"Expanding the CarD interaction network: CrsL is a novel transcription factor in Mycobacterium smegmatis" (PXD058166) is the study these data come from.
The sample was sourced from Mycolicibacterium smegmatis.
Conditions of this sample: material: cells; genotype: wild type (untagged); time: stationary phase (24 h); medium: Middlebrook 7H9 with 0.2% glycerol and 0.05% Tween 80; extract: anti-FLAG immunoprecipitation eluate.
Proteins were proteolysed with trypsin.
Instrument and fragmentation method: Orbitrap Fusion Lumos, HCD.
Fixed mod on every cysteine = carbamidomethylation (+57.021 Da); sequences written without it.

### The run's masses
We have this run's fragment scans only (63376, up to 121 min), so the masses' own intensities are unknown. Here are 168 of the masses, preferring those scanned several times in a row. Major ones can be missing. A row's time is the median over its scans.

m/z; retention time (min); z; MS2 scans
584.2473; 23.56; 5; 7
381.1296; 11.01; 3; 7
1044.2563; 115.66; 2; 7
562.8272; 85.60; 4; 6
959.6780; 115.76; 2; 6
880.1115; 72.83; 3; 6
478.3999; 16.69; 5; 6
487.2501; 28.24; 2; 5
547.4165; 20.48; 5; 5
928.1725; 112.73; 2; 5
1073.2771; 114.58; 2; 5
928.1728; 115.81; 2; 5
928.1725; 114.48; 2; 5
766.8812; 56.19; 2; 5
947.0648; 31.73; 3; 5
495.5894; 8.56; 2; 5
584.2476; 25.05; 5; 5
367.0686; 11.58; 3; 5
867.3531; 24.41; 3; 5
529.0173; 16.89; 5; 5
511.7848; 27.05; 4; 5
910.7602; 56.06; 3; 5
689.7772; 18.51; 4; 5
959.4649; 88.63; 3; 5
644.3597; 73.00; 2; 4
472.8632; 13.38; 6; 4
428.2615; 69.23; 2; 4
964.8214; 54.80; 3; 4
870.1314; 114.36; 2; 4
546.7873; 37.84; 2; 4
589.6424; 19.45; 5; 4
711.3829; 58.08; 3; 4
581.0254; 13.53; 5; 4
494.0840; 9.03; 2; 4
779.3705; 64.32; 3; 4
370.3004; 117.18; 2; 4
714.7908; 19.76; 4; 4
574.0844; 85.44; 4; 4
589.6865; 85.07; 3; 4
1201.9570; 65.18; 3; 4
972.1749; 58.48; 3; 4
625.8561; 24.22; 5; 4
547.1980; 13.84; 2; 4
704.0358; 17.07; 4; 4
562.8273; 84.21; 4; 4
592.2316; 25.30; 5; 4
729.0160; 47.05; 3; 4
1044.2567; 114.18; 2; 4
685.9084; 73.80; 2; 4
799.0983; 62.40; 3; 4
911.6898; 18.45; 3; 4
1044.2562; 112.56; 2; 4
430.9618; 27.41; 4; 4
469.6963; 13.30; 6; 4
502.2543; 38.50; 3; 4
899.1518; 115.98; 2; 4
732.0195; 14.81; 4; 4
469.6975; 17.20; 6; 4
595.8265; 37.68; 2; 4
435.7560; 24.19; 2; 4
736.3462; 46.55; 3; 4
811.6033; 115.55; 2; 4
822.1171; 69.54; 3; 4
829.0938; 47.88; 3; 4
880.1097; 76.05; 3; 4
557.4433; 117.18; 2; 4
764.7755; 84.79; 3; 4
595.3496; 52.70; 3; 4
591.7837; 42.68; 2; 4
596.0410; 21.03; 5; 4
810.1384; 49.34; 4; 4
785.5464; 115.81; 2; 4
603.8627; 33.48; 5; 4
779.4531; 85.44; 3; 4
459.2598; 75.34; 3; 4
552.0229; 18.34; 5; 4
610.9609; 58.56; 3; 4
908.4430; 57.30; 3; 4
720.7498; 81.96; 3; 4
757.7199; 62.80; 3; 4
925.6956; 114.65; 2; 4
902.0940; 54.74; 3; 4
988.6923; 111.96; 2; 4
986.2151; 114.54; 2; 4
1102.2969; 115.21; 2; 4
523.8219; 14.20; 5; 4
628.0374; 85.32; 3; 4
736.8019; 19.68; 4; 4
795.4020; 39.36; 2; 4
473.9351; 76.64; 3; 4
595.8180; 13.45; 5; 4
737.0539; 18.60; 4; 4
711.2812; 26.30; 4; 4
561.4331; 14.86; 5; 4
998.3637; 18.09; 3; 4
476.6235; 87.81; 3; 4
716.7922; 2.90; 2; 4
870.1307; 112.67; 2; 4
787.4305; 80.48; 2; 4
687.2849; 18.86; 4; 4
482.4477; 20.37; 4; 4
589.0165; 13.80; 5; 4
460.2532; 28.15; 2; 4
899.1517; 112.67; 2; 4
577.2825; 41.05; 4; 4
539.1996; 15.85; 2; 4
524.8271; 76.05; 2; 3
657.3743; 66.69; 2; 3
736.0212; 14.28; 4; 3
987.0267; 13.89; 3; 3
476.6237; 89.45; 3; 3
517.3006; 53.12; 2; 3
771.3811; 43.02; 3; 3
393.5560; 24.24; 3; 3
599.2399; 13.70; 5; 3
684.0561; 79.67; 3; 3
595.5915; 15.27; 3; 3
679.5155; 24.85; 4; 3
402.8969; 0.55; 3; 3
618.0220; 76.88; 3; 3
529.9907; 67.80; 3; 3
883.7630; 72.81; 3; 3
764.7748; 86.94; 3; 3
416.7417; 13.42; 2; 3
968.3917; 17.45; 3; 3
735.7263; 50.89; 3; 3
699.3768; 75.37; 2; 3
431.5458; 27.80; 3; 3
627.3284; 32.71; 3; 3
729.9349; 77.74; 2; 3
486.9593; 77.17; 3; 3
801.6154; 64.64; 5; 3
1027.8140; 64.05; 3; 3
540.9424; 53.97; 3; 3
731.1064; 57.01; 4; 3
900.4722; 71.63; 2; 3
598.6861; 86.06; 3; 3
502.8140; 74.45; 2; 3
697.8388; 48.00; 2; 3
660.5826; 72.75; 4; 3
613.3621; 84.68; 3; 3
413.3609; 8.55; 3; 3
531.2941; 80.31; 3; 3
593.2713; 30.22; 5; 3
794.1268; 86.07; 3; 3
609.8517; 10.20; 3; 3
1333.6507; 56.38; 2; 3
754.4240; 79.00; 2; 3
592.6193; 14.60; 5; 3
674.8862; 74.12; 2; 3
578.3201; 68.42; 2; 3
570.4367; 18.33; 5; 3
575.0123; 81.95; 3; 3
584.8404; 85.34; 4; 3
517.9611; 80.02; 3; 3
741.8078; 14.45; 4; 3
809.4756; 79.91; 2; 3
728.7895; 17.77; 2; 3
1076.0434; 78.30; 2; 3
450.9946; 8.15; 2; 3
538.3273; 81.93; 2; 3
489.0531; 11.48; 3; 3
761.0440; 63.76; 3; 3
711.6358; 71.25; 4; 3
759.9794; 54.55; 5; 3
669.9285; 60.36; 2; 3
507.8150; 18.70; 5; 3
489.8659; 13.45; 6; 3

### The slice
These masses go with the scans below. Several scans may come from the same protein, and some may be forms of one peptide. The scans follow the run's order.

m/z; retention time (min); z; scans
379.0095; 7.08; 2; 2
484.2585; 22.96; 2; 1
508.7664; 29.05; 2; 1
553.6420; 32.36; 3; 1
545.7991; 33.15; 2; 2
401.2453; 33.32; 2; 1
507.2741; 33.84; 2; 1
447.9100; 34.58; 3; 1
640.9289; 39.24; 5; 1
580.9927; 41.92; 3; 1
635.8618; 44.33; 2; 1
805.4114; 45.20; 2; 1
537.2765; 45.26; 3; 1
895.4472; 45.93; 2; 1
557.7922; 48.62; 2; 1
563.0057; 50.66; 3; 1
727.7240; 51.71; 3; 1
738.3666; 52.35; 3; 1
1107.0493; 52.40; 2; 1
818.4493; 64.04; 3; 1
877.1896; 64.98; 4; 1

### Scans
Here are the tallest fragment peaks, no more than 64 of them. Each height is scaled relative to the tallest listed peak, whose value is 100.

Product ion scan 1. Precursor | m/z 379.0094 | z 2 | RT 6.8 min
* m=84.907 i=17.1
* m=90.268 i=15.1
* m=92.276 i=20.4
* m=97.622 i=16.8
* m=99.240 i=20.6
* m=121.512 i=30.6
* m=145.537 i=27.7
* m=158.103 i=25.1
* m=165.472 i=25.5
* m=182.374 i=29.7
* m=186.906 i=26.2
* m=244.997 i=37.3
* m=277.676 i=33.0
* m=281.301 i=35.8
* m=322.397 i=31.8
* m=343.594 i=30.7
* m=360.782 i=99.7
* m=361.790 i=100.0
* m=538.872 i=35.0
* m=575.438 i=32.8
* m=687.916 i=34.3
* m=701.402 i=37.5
Suggested sequence: no confident match

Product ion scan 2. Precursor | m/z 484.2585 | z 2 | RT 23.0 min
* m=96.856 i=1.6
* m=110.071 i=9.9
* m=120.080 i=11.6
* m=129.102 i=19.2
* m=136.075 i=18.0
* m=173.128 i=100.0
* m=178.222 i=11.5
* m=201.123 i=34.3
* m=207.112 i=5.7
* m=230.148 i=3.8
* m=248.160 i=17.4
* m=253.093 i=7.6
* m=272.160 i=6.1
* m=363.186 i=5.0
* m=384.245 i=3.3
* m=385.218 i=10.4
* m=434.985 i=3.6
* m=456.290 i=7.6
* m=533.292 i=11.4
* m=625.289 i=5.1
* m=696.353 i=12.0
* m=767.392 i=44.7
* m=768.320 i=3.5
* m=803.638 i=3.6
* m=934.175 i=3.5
Suggested sequence: TVAYGLDTK (confidence 0.99)
Fragment ions: 248.160: y_2; 363.186: y_3; 533.292: y_5; 696.353: y_6; 767.392: y_7; 201.123: b_2; 272.160: b_3; 129.102: y_1-H2O; 230.148: y_2-H2O; 173.128: a_2; 136.075: Y immonium

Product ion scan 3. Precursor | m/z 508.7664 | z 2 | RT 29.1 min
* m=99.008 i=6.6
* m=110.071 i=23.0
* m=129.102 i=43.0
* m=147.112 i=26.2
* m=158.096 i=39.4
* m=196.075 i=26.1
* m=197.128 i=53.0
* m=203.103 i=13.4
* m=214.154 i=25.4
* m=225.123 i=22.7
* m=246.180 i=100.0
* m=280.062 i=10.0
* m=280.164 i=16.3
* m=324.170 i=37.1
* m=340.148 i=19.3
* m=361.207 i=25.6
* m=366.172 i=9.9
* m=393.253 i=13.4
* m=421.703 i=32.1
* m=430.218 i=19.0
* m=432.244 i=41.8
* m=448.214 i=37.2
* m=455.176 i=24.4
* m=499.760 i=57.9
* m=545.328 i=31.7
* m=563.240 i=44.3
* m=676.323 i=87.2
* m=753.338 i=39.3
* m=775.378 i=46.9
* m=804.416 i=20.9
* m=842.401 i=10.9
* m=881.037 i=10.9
Suggested sequence: QLDDIADVK (confidence 0.99)
Fragment ions: 147.112: y_1; 246.180: y_2; 361.207: y_3; 432.244: y_4; 545.328: y_5; 775.378: y_7; 129.102: y_1-H2O; 225.123: b_2-NH3; 340.148: b_3-NH3; 455.176: b_4-NH3; 753.338: b_7-H2O; 214.154: a_2; 499.760: precursor-H2O++

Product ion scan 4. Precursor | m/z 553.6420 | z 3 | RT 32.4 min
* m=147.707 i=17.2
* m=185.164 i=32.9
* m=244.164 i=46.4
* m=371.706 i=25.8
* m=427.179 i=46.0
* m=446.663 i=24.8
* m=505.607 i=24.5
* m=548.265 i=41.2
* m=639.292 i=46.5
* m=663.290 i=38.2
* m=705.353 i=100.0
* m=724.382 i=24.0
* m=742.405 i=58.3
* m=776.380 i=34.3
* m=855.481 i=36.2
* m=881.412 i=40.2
Suggested sequence: VLKGTENLVFNEAPK (confidence 0.90)
Fragment ions: 244.164: y_2; 705.353: y_6; 742.405: b_7; 371.706: b_7++; 855.481: b_8; 185.164: a_2

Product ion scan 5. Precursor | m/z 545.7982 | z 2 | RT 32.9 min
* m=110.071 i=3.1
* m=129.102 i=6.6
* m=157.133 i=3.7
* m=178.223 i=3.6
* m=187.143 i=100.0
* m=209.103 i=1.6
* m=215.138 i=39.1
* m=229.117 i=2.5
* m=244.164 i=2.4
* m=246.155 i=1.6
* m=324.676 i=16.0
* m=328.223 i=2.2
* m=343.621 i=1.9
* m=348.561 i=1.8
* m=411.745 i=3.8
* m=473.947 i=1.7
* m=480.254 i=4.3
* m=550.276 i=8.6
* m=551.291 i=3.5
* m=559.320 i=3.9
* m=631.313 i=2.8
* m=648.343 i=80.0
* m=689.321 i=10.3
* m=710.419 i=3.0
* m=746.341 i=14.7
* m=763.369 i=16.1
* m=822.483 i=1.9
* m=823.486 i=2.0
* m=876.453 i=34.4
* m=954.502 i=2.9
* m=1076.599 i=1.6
Suggested sequence: TILDPAYAAR (confidence 0.99)
Fragment ions: 246.155: y_2; 480.254: y_4; 551.291: y_5; 648.343: y_6; 324.676: y_6++; 763.369: y_7; 876.453: y_8; 215.138: b_2; 328.223: b_3; 631.313: y_6-NH3; 746.341: y_7-NH3; 187.143: a_2; 229.117: int. LD

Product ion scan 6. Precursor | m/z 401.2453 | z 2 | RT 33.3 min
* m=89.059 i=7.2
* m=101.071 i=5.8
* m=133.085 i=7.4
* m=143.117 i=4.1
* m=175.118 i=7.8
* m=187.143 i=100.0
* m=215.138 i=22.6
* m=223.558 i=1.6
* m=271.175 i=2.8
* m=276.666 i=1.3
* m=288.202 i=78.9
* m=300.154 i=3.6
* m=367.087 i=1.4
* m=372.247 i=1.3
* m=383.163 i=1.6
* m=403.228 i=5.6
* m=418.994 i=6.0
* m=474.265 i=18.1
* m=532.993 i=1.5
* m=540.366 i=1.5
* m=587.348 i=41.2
Suggested sequence: TLIADLR (confidence 0.98)
Fragment ions: 175.118: y_1; 288.202: y_2; 403.228: y_3; 474.265: y_4; 587.348: y_5; 215.138: b_2; 271.175: y_2-NH3; 187.143: a_2; 300.154: int. IAD

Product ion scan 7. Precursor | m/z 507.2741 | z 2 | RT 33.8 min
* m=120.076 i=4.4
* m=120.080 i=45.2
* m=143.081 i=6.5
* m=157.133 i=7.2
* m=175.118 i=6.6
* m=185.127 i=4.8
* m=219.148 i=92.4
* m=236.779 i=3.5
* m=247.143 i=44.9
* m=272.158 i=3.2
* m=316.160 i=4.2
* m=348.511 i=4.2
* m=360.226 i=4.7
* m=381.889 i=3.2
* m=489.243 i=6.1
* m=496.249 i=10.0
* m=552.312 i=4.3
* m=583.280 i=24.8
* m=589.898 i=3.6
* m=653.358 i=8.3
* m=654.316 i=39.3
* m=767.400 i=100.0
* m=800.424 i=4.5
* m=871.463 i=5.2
Suggested sequence: FVLASYGTR (confidence 0.99)
Fragment ions: 175.118: y_1; 496.249: y_4; 583.280: y_5; 654.316: y_6; 767.400: y_7; 247.143: b_2; 360.226: b_3; 316.160: y_3-NH3; 219.148: a_2; 157.133: int. LA-CO; 185.127: int. LA; 272.158: int. LAS; 120.080: F immonium

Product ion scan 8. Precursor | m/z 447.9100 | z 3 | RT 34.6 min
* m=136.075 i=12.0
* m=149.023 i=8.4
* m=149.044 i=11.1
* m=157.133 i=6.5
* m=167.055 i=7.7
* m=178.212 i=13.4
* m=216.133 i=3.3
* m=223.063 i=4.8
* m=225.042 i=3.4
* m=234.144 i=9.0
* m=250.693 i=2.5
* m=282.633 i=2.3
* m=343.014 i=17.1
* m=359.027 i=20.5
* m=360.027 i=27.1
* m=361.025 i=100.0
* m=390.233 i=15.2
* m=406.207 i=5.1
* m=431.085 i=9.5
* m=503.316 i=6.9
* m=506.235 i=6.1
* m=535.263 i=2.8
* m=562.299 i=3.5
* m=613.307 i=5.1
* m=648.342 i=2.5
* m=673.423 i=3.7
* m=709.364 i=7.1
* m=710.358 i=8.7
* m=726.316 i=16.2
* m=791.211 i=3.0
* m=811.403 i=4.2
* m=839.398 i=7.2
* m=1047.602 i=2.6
Suggested sequence: ARDYYGLLGVSK (confidence 0.99)
Fragment ions: 234.144: y_2; 390.233: y_4; 503.316: y_5; 673.423: y_7; 506.235: b_4; 726.316: b_6; 839.398: b_7; 216.133: y_2-H2O; 811.403: a_7; 136.075: Y immonium

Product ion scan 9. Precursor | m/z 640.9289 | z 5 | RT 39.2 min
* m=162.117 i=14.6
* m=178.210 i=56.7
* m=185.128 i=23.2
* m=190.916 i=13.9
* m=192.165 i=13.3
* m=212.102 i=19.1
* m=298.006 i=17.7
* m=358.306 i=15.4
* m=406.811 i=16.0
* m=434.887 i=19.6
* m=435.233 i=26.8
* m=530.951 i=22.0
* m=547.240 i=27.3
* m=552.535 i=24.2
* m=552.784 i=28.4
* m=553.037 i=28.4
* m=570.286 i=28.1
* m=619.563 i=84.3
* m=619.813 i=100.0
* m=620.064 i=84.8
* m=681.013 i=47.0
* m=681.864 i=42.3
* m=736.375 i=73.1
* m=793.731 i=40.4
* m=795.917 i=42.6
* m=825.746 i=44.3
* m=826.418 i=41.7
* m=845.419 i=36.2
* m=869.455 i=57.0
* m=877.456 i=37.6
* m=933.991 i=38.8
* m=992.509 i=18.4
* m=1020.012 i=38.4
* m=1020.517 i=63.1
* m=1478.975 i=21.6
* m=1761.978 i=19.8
Suggested sequence: LAAQGEVGPGGGPAGDLYVEVHEKPHDVFVR (confidence 0.90)
Fragment ions: 869.455: y_7; 435.233: y_7++; 681.864: y_11++; 795.917: y_13++; 530.951: y_13+++; 877.456: y_14++; 933.991: y_15++; 1020.012: y_17++; 736.375: y_19+++; 825.746: y_23+++; 185.128: b_2; 570.286: b_6; 212.102: int. GPG; 1020.517: y_17++ iso1

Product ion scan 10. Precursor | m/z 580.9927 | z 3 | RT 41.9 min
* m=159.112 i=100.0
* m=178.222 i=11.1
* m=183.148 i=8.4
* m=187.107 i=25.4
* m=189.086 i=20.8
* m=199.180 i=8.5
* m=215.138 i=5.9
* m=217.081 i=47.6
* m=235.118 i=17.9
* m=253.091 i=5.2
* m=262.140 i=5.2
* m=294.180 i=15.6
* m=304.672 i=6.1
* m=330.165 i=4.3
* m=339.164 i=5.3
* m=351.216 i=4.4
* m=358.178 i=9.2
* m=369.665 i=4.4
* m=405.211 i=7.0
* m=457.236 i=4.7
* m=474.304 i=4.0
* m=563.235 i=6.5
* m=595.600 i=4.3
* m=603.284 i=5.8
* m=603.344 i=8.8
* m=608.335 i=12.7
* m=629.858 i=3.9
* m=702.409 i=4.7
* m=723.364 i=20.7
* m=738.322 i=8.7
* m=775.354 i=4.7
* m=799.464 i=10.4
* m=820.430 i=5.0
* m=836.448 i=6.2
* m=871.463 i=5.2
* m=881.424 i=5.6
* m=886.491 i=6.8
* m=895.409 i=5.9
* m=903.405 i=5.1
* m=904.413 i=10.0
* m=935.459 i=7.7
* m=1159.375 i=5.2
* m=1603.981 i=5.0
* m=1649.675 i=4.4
Suggested sequence: IGDGKVWVSPVETVVR (confidence 0.90)
Fragment ions: 474.304: y_4; 603.344: y_5; 702.409: y_6; 799.464: y_7; 886.491: y_8

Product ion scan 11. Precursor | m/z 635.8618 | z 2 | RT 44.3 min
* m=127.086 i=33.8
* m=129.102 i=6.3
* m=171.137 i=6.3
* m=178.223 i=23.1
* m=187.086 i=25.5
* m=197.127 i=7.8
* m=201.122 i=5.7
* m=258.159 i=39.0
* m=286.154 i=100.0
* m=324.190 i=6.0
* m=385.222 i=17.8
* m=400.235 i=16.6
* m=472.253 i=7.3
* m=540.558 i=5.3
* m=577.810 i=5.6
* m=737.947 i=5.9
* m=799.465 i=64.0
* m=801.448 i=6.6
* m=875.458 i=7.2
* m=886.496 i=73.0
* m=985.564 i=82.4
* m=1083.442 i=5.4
Suggested sequence: VWVSPVETVVR (confidence 0.90)
Fragment ions: 799.465: y_7; 400.235: y_7++; 886.496: y_8; 985.564: y_9; 286.154: b_2; 385.222: b_3; 472.253: b_4; 577.810: y_10-NH3++; 258.159: a_2; 197.127: int. PV; 201.122: int. TV

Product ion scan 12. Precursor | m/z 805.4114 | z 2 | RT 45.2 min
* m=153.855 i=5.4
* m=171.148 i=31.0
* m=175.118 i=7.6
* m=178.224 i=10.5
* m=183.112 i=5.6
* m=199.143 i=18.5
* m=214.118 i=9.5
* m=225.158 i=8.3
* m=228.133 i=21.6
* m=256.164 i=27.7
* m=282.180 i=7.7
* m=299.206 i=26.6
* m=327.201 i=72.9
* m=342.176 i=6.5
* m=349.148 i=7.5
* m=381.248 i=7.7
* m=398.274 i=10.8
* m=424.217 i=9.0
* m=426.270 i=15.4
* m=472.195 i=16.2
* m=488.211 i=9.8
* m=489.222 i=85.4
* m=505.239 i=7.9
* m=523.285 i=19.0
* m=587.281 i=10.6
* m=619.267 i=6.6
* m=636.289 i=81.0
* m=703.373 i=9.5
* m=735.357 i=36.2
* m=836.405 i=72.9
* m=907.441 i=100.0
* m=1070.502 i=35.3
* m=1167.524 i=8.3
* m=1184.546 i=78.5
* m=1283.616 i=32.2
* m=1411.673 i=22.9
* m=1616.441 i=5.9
Suggested sequence: VVGAVNYATVFPGCR (confidence 0.99)
Fragment ions: 175.118: y_1; 489.222: y_4; 636.289: y_5; 735.357: y_6; 836.405: y_7; 907.441: y_8; 1070.502: y_9; 1184.546: y_10; 1283.616: y_11; 1411.673: y_13; 199.143: b_2; 256.164: b_3; 327.201: b_4; 426.270: b_5; 703.373: b_7; 472.195: y_4-NH3; 619.267: y_5-NH3; 1167.524: y_10-NH3; 523.285: b_6-NH3; 171.148: a_2; 299.206: a_4; 398.274: a_5; 214.118: int. VN; 228.133: int. VGA; 342.176: int. GAVN; 349.148: int. NYA

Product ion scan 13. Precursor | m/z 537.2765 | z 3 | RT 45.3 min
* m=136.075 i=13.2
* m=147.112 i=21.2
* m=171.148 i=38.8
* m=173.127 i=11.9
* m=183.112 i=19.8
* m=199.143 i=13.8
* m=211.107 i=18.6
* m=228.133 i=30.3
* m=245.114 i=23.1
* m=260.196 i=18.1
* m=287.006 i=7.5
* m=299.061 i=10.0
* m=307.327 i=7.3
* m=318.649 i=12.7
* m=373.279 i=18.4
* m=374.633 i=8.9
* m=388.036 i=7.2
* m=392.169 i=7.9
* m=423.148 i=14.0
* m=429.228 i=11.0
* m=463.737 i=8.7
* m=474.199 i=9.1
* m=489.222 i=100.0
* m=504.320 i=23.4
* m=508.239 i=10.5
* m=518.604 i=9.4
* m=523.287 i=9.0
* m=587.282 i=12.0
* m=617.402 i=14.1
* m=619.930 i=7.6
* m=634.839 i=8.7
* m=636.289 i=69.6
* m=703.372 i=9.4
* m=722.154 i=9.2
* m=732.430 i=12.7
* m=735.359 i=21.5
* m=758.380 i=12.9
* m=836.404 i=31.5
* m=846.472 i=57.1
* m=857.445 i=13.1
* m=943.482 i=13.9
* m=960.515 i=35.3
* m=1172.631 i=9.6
The same neutral mass as scan 12, at another charge and at about the same time. Shared peaks include scan 12's b_2, b_7, y_4, y_5, y_6 and y_7.
Suggested sequence: VVGAVNYATVFPGCR (confidence 0.99)
Fragment ions: 392.169: y_3; 489.222: y_4; 245.114: y_4++; 636.289: y_5; 318.649: y_5++; 735.359: y_6; 836.404: y_7; 199.143: b_2; 703.372: b_7; 523.287: b_6-NH3; 857.445: b_9-H2O; 171.148: a_2; 228.133: int. VGA; 136.075: Y immonium

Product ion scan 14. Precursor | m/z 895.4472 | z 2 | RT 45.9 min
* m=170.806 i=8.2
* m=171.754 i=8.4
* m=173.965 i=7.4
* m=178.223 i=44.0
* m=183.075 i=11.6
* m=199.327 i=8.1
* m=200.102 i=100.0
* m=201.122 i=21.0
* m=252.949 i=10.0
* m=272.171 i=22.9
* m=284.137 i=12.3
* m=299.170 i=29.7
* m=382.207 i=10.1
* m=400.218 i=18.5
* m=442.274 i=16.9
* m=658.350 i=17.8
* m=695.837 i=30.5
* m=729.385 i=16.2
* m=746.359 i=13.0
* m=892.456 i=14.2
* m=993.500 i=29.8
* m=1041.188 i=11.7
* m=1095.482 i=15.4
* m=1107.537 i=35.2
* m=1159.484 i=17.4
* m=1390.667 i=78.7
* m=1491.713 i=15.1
Suggested sequence: AQVTPWNTYASEGLPR (confidence 0.99)
Fragment ions: 272.171: y_2; 442.274: y_4; 658.350: y_6; 729.385: y_7; 892.456: y_8; 993.500: y_9; 1107.537: y_10; 1390.667: y_12; 695.837: y_12++; 1491.713: y_13; 746.359: y_13++; 200.102: b_2; 299.170: b_3; 400.218: b_4; 183.075: b_2-NH3; 382.207: b_4-H2O; 201.122: int. VT; 284.137: int. PW

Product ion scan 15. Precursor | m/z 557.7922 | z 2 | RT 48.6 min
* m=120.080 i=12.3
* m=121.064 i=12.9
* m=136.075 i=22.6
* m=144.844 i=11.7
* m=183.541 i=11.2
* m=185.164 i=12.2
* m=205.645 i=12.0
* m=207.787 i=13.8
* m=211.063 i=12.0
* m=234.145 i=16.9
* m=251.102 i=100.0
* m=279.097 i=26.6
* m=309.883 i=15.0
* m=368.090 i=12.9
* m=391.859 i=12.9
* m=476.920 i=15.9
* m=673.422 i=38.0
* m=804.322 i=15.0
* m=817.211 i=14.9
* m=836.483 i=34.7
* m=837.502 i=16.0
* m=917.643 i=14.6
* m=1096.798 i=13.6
Compared with scan 8, this peptide measures about 227.14 Da lighter. The peaks in common include scan 8's y_2 and y_7. Shifted by that mass: that scan's b_4 to 279.097 (b_2 here).
Suggested sequence: DYYGLLGVSK (confidence 0.90)
Fragment ions: 234.145: y_2; 673.422: y_7; 836.483: y_8; 279.097: b_2; 251.102: a_2; 136.075: Y immonium

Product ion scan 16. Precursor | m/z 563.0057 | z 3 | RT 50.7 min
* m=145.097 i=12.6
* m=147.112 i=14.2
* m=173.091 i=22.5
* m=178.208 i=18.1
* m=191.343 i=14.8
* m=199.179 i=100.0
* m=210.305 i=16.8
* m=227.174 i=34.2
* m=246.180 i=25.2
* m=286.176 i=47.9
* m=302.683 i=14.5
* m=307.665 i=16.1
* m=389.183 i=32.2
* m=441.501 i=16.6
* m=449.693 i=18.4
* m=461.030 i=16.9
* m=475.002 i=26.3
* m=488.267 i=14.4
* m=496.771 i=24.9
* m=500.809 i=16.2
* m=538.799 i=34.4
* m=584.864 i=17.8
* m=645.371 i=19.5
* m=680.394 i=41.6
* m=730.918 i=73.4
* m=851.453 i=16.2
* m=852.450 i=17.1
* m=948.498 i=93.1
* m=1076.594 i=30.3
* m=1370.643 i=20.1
Suggested sequence: LITAIVKPFTLEDVK (confidence 0.99)
Fragment ions: 147.112: y_1; 246.180: y_2; 851.453: y_7; 948.498: y_8; 1076.594: y_9; 538.799: y_9++; 680.394: y_12++; 730.918: y_13++; 227.174: b_2; 199.179: a_2; 145.097: int. TA-CO; 173.091: int. TA; 286.176: int. ITA; 852.450: y_7 iso1

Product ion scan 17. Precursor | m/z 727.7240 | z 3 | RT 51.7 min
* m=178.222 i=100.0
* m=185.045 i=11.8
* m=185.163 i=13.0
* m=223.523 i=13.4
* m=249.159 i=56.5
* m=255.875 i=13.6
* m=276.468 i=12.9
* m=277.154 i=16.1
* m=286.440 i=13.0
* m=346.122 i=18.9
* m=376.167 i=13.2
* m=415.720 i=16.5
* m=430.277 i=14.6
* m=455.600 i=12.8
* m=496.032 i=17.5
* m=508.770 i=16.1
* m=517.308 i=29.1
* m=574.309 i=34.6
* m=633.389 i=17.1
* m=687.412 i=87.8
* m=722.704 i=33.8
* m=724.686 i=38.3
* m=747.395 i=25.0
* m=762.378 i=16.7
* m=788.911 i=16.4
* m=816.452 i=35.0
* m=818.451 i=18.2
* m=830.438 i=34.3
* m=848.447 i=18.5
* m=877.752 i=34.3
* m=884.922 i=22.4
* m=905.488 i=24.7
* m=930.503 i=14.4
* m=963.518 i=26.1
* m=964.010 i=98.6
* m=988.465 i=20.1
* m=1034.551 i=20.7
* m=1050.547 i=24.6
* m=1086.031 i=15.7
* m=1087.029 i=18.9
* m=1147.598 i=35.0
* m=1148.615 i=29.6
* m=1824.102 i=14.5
Suggested sequence: KFEVTAATVSPSFEGLSAIAR (confidence 0.99)
Fragment ions: 430.277: y_4; 517.308: y_5; 687.412: y_7; 816.452: y_8; 963.518: y_9; 1050.547: y_10; 1147.598: y_11; 574.309: y_11++; 788.911: y_16++; 747.395: b_7; 848.447: b_8; 1034.551: b_10; 830.438: b_8-H2O; 415.720: b_8-H2O++; 930.503: b_9-NH3; 508.770: b_10-H2O++

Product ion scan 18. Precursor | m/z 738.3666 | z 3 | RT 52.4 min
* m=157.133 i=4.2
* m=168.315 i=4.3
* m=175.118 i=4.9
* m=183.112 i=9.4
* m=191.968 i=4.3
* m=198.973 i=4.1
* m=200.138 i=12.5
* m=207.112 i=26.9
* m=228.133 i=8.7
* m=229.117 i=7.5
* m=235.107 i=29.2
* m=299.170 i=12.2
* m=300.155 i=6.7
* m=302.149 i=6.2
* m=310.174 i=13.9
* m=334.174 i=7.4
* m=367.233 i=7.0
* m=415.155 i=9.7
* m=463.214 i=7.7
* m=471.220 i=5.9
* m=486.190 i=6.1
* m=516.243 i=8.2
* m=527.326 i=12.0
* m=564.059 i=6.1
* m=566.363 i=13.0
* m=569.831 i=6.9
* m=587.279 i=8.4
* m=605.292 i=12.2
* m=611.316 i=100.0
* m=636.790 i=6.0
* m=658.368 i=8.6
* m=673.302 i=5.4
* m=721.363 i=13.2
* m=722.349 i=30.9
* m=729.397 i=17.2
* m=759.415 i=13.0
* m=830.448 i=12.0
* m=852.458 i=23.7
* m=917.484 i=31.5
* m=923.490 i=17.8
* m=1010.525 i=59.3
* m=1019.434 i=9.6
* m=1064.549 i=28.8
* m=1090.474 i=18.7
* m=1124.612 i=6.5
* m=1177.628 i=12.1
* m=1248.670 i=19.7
Suggested sequence: SFVEAAQGNDAISAIQPGFYK (confidence 0.99)
Fragment ions: 310.174: y_2; 611.316: y_5; 852.458: y_7; 923.490: y_8; 1010.525: y_9; 235.107: b_2; 334.174: b_3; 463.214: b_4; 605.292: b_6; 1019.434: b_10; 1090.474: b_11; 722.349: y_6-NH3; 1177.628: y_11-NH3; 516.243: b_5-H2O; 587.279: b_6-H2O; 207.112: a_2; 229.117: int. VE; 300.155: int. VEA; 302.149: int. PGF; 415.155: int. QGND
Probable co-eluting peptide: QVALFSATMPAAIR, charge 2, m/z 738.41; its peaks: 175.118: y_1; 228.133: b_2; 299.170: b_3; 527.326: y_5; 658.368: y_6; 759.415: y_7; 830.448: y_8; 917.484: y_9; 1064.549: y_10; 1248.670: y_12

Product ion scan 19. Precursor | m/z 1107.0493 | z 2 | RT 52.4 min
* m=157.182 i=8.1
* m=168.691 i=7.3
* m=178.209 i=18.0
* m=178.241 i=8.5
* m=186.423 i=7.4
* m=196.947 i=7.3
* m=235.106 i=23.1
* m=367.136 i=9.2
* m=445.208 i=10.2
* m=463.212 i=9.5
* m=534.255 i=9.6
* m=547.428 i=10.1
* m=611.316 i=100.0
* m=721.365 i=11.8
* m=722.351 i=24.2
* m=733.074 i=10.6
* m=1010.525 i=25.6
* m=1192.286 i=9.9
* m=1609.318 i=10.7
Same neutral mass as scan 18, in a different charge state and at about the same time. The peaks in common include that scan's b_2, b_4, y_5 and y_9.
Suggested sequence: SFVEAAQGNDAISAIQPGFYK (confidence 0.90)
Fragment ions: 611.316: y_5; 1010.525: y_9; 235.106: b_2; 463.212: b_4; 534.255: b_5; 722.351: y_6-NH3; 445.208: b_4-H2O

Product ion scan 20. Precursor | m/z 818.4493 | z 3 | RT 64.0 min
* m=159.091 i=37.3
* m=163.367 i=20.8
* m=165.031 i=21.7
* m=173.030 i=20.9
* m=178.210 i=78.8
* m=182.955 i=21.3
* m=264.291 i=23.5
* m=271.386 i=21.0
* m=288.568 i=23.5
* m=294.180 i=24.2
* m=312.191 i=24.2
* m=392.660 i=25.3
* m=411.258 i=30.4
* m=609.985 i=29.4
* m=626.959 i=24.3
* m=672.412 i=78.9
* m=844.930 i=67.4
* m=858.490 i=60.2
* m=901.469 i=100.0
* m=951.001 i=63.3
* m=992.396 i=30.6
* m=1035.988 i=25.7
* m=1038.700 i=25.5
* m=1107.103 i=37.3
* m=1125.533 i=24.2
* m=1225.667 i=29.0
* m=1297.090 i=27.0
Suggested sequence: AGLPTLVLSMDANQALWGAQIKR (confidence 0.60); else another sequence or form (confidence 0.40)
Fragment ions: 672.412: y_6; 858.490: y_7; 844.930: y_15++; 901.469: y_16++; 951.001: y_17++; 294.180: int. LPT-H2O; 312.191: int. LPT; 411.258: int. PTLV; 159.091: W immonium

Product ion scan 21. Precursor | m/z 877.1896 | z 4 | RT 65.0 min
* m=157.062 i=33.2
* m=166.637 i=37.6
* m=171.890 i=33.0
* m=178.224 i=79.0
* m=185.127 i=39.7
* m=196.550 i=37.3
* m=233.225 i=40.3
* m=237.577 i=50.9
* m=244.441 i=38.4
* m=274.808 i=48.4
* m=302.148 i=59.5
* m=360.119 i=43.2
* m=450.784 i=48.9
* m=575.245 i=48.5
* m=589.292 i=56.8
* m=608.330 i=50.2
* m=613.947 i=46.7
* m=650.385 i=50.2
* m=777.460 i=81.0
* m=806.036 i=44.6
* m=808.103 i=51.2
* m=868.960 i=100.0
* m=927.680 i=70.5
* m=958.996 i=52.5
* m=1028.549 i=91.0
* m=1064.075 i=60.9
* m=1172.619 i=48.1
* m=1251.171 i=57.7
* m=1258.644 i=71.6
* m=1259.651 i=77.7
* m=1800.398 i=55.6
Suggested sequence: unknown

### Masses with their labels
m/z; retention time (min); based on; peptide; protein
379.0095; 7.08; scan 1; not assigned; -
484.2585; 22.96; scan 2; TVAYGLDTK; gtf1
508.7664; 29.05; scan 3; QLDDIADVK; mltG
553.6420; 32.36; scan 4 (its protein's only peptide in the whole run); VLKGTENLVFNEAPK; PemK-like protein (A0R0Z0) (rests on one peptide)
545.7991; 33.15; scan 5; TILDPAYAAR; gtf1
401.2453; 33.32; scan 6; TLIADLR; gtf1
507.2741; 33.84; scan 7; FVLASYGTR; gtf1
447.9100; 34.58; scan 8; ARDYYGLLGVSK; dnaJ2
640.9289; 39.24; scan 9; LAAQGEVGPGGGPAGDLYVEVHEKPHDVFVR; dnaJ2
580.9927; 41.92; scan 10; IGDGKVWVSPVETVVR; Nitrogen regulatory protein P-II (A0QV28)
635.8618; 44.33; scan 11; VWVSPVETVVR; Nitrogen regulatory protein P-II (A0QV28)
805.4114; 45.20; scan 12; VVGAVNYATVFPGCR; gtf1
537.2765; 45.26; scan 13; VVGAVNYATVFPGCR; gtf1
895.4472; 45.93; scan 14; AQVTPWNTYASEGLPR; mltG
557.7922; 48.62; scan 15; DYYGLLGVSK; dnaJ2
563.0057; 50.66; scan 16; LITAIVKPFTLEDVK; Nitrogen regulatory protein P-II (A0QV28)
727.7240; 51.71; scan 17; KFEVTAATVSPSFEGLSAIAR; Adenylate cyclase, putative (A0R091)
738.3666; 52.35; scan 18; SFVEAAQGNDAISAIQPGFYK; mltG
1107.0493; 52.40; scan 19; SFVEAAQGNDAISAIQPGFYK; mltG
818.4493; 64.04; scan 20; AGLPTLVLSMDANQALWGAQIKR (uncertain); gtf1, if the peptide is right
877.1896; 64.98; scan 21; not assigned; -

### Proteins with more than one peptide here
- Scans 2, 5, 6, 7, 12 and 13: 5 peptides of Glycosyl transferase (gtf1, A0QPG4). These scans cover residues 3-11, 50-58, 305-319 and 374-390 of its 422 residues. Scan 20 may belong here too.
- Scans 3, 14, 18 and 19: 3 peptides of Endolytic murein transglycosylase (mltG, A0QWQ6). These scans cover residues 109-129, 160-168 and 339-354 of its 414 residues.
- Scans 8, 9 and 15: 3 peptides of Chaperone protein DnaJ (dnaJ2, I7GCC0). These scans cover residues 2-13 and 229-259 of its 381 residues.
- Scans 10, 11 and 16: 3 peptides of Nitrogen regulatory protein P-II (MSMEG_2426, A0QV28). These scans cover residues 3-17 and 86-101 of its 112 residues.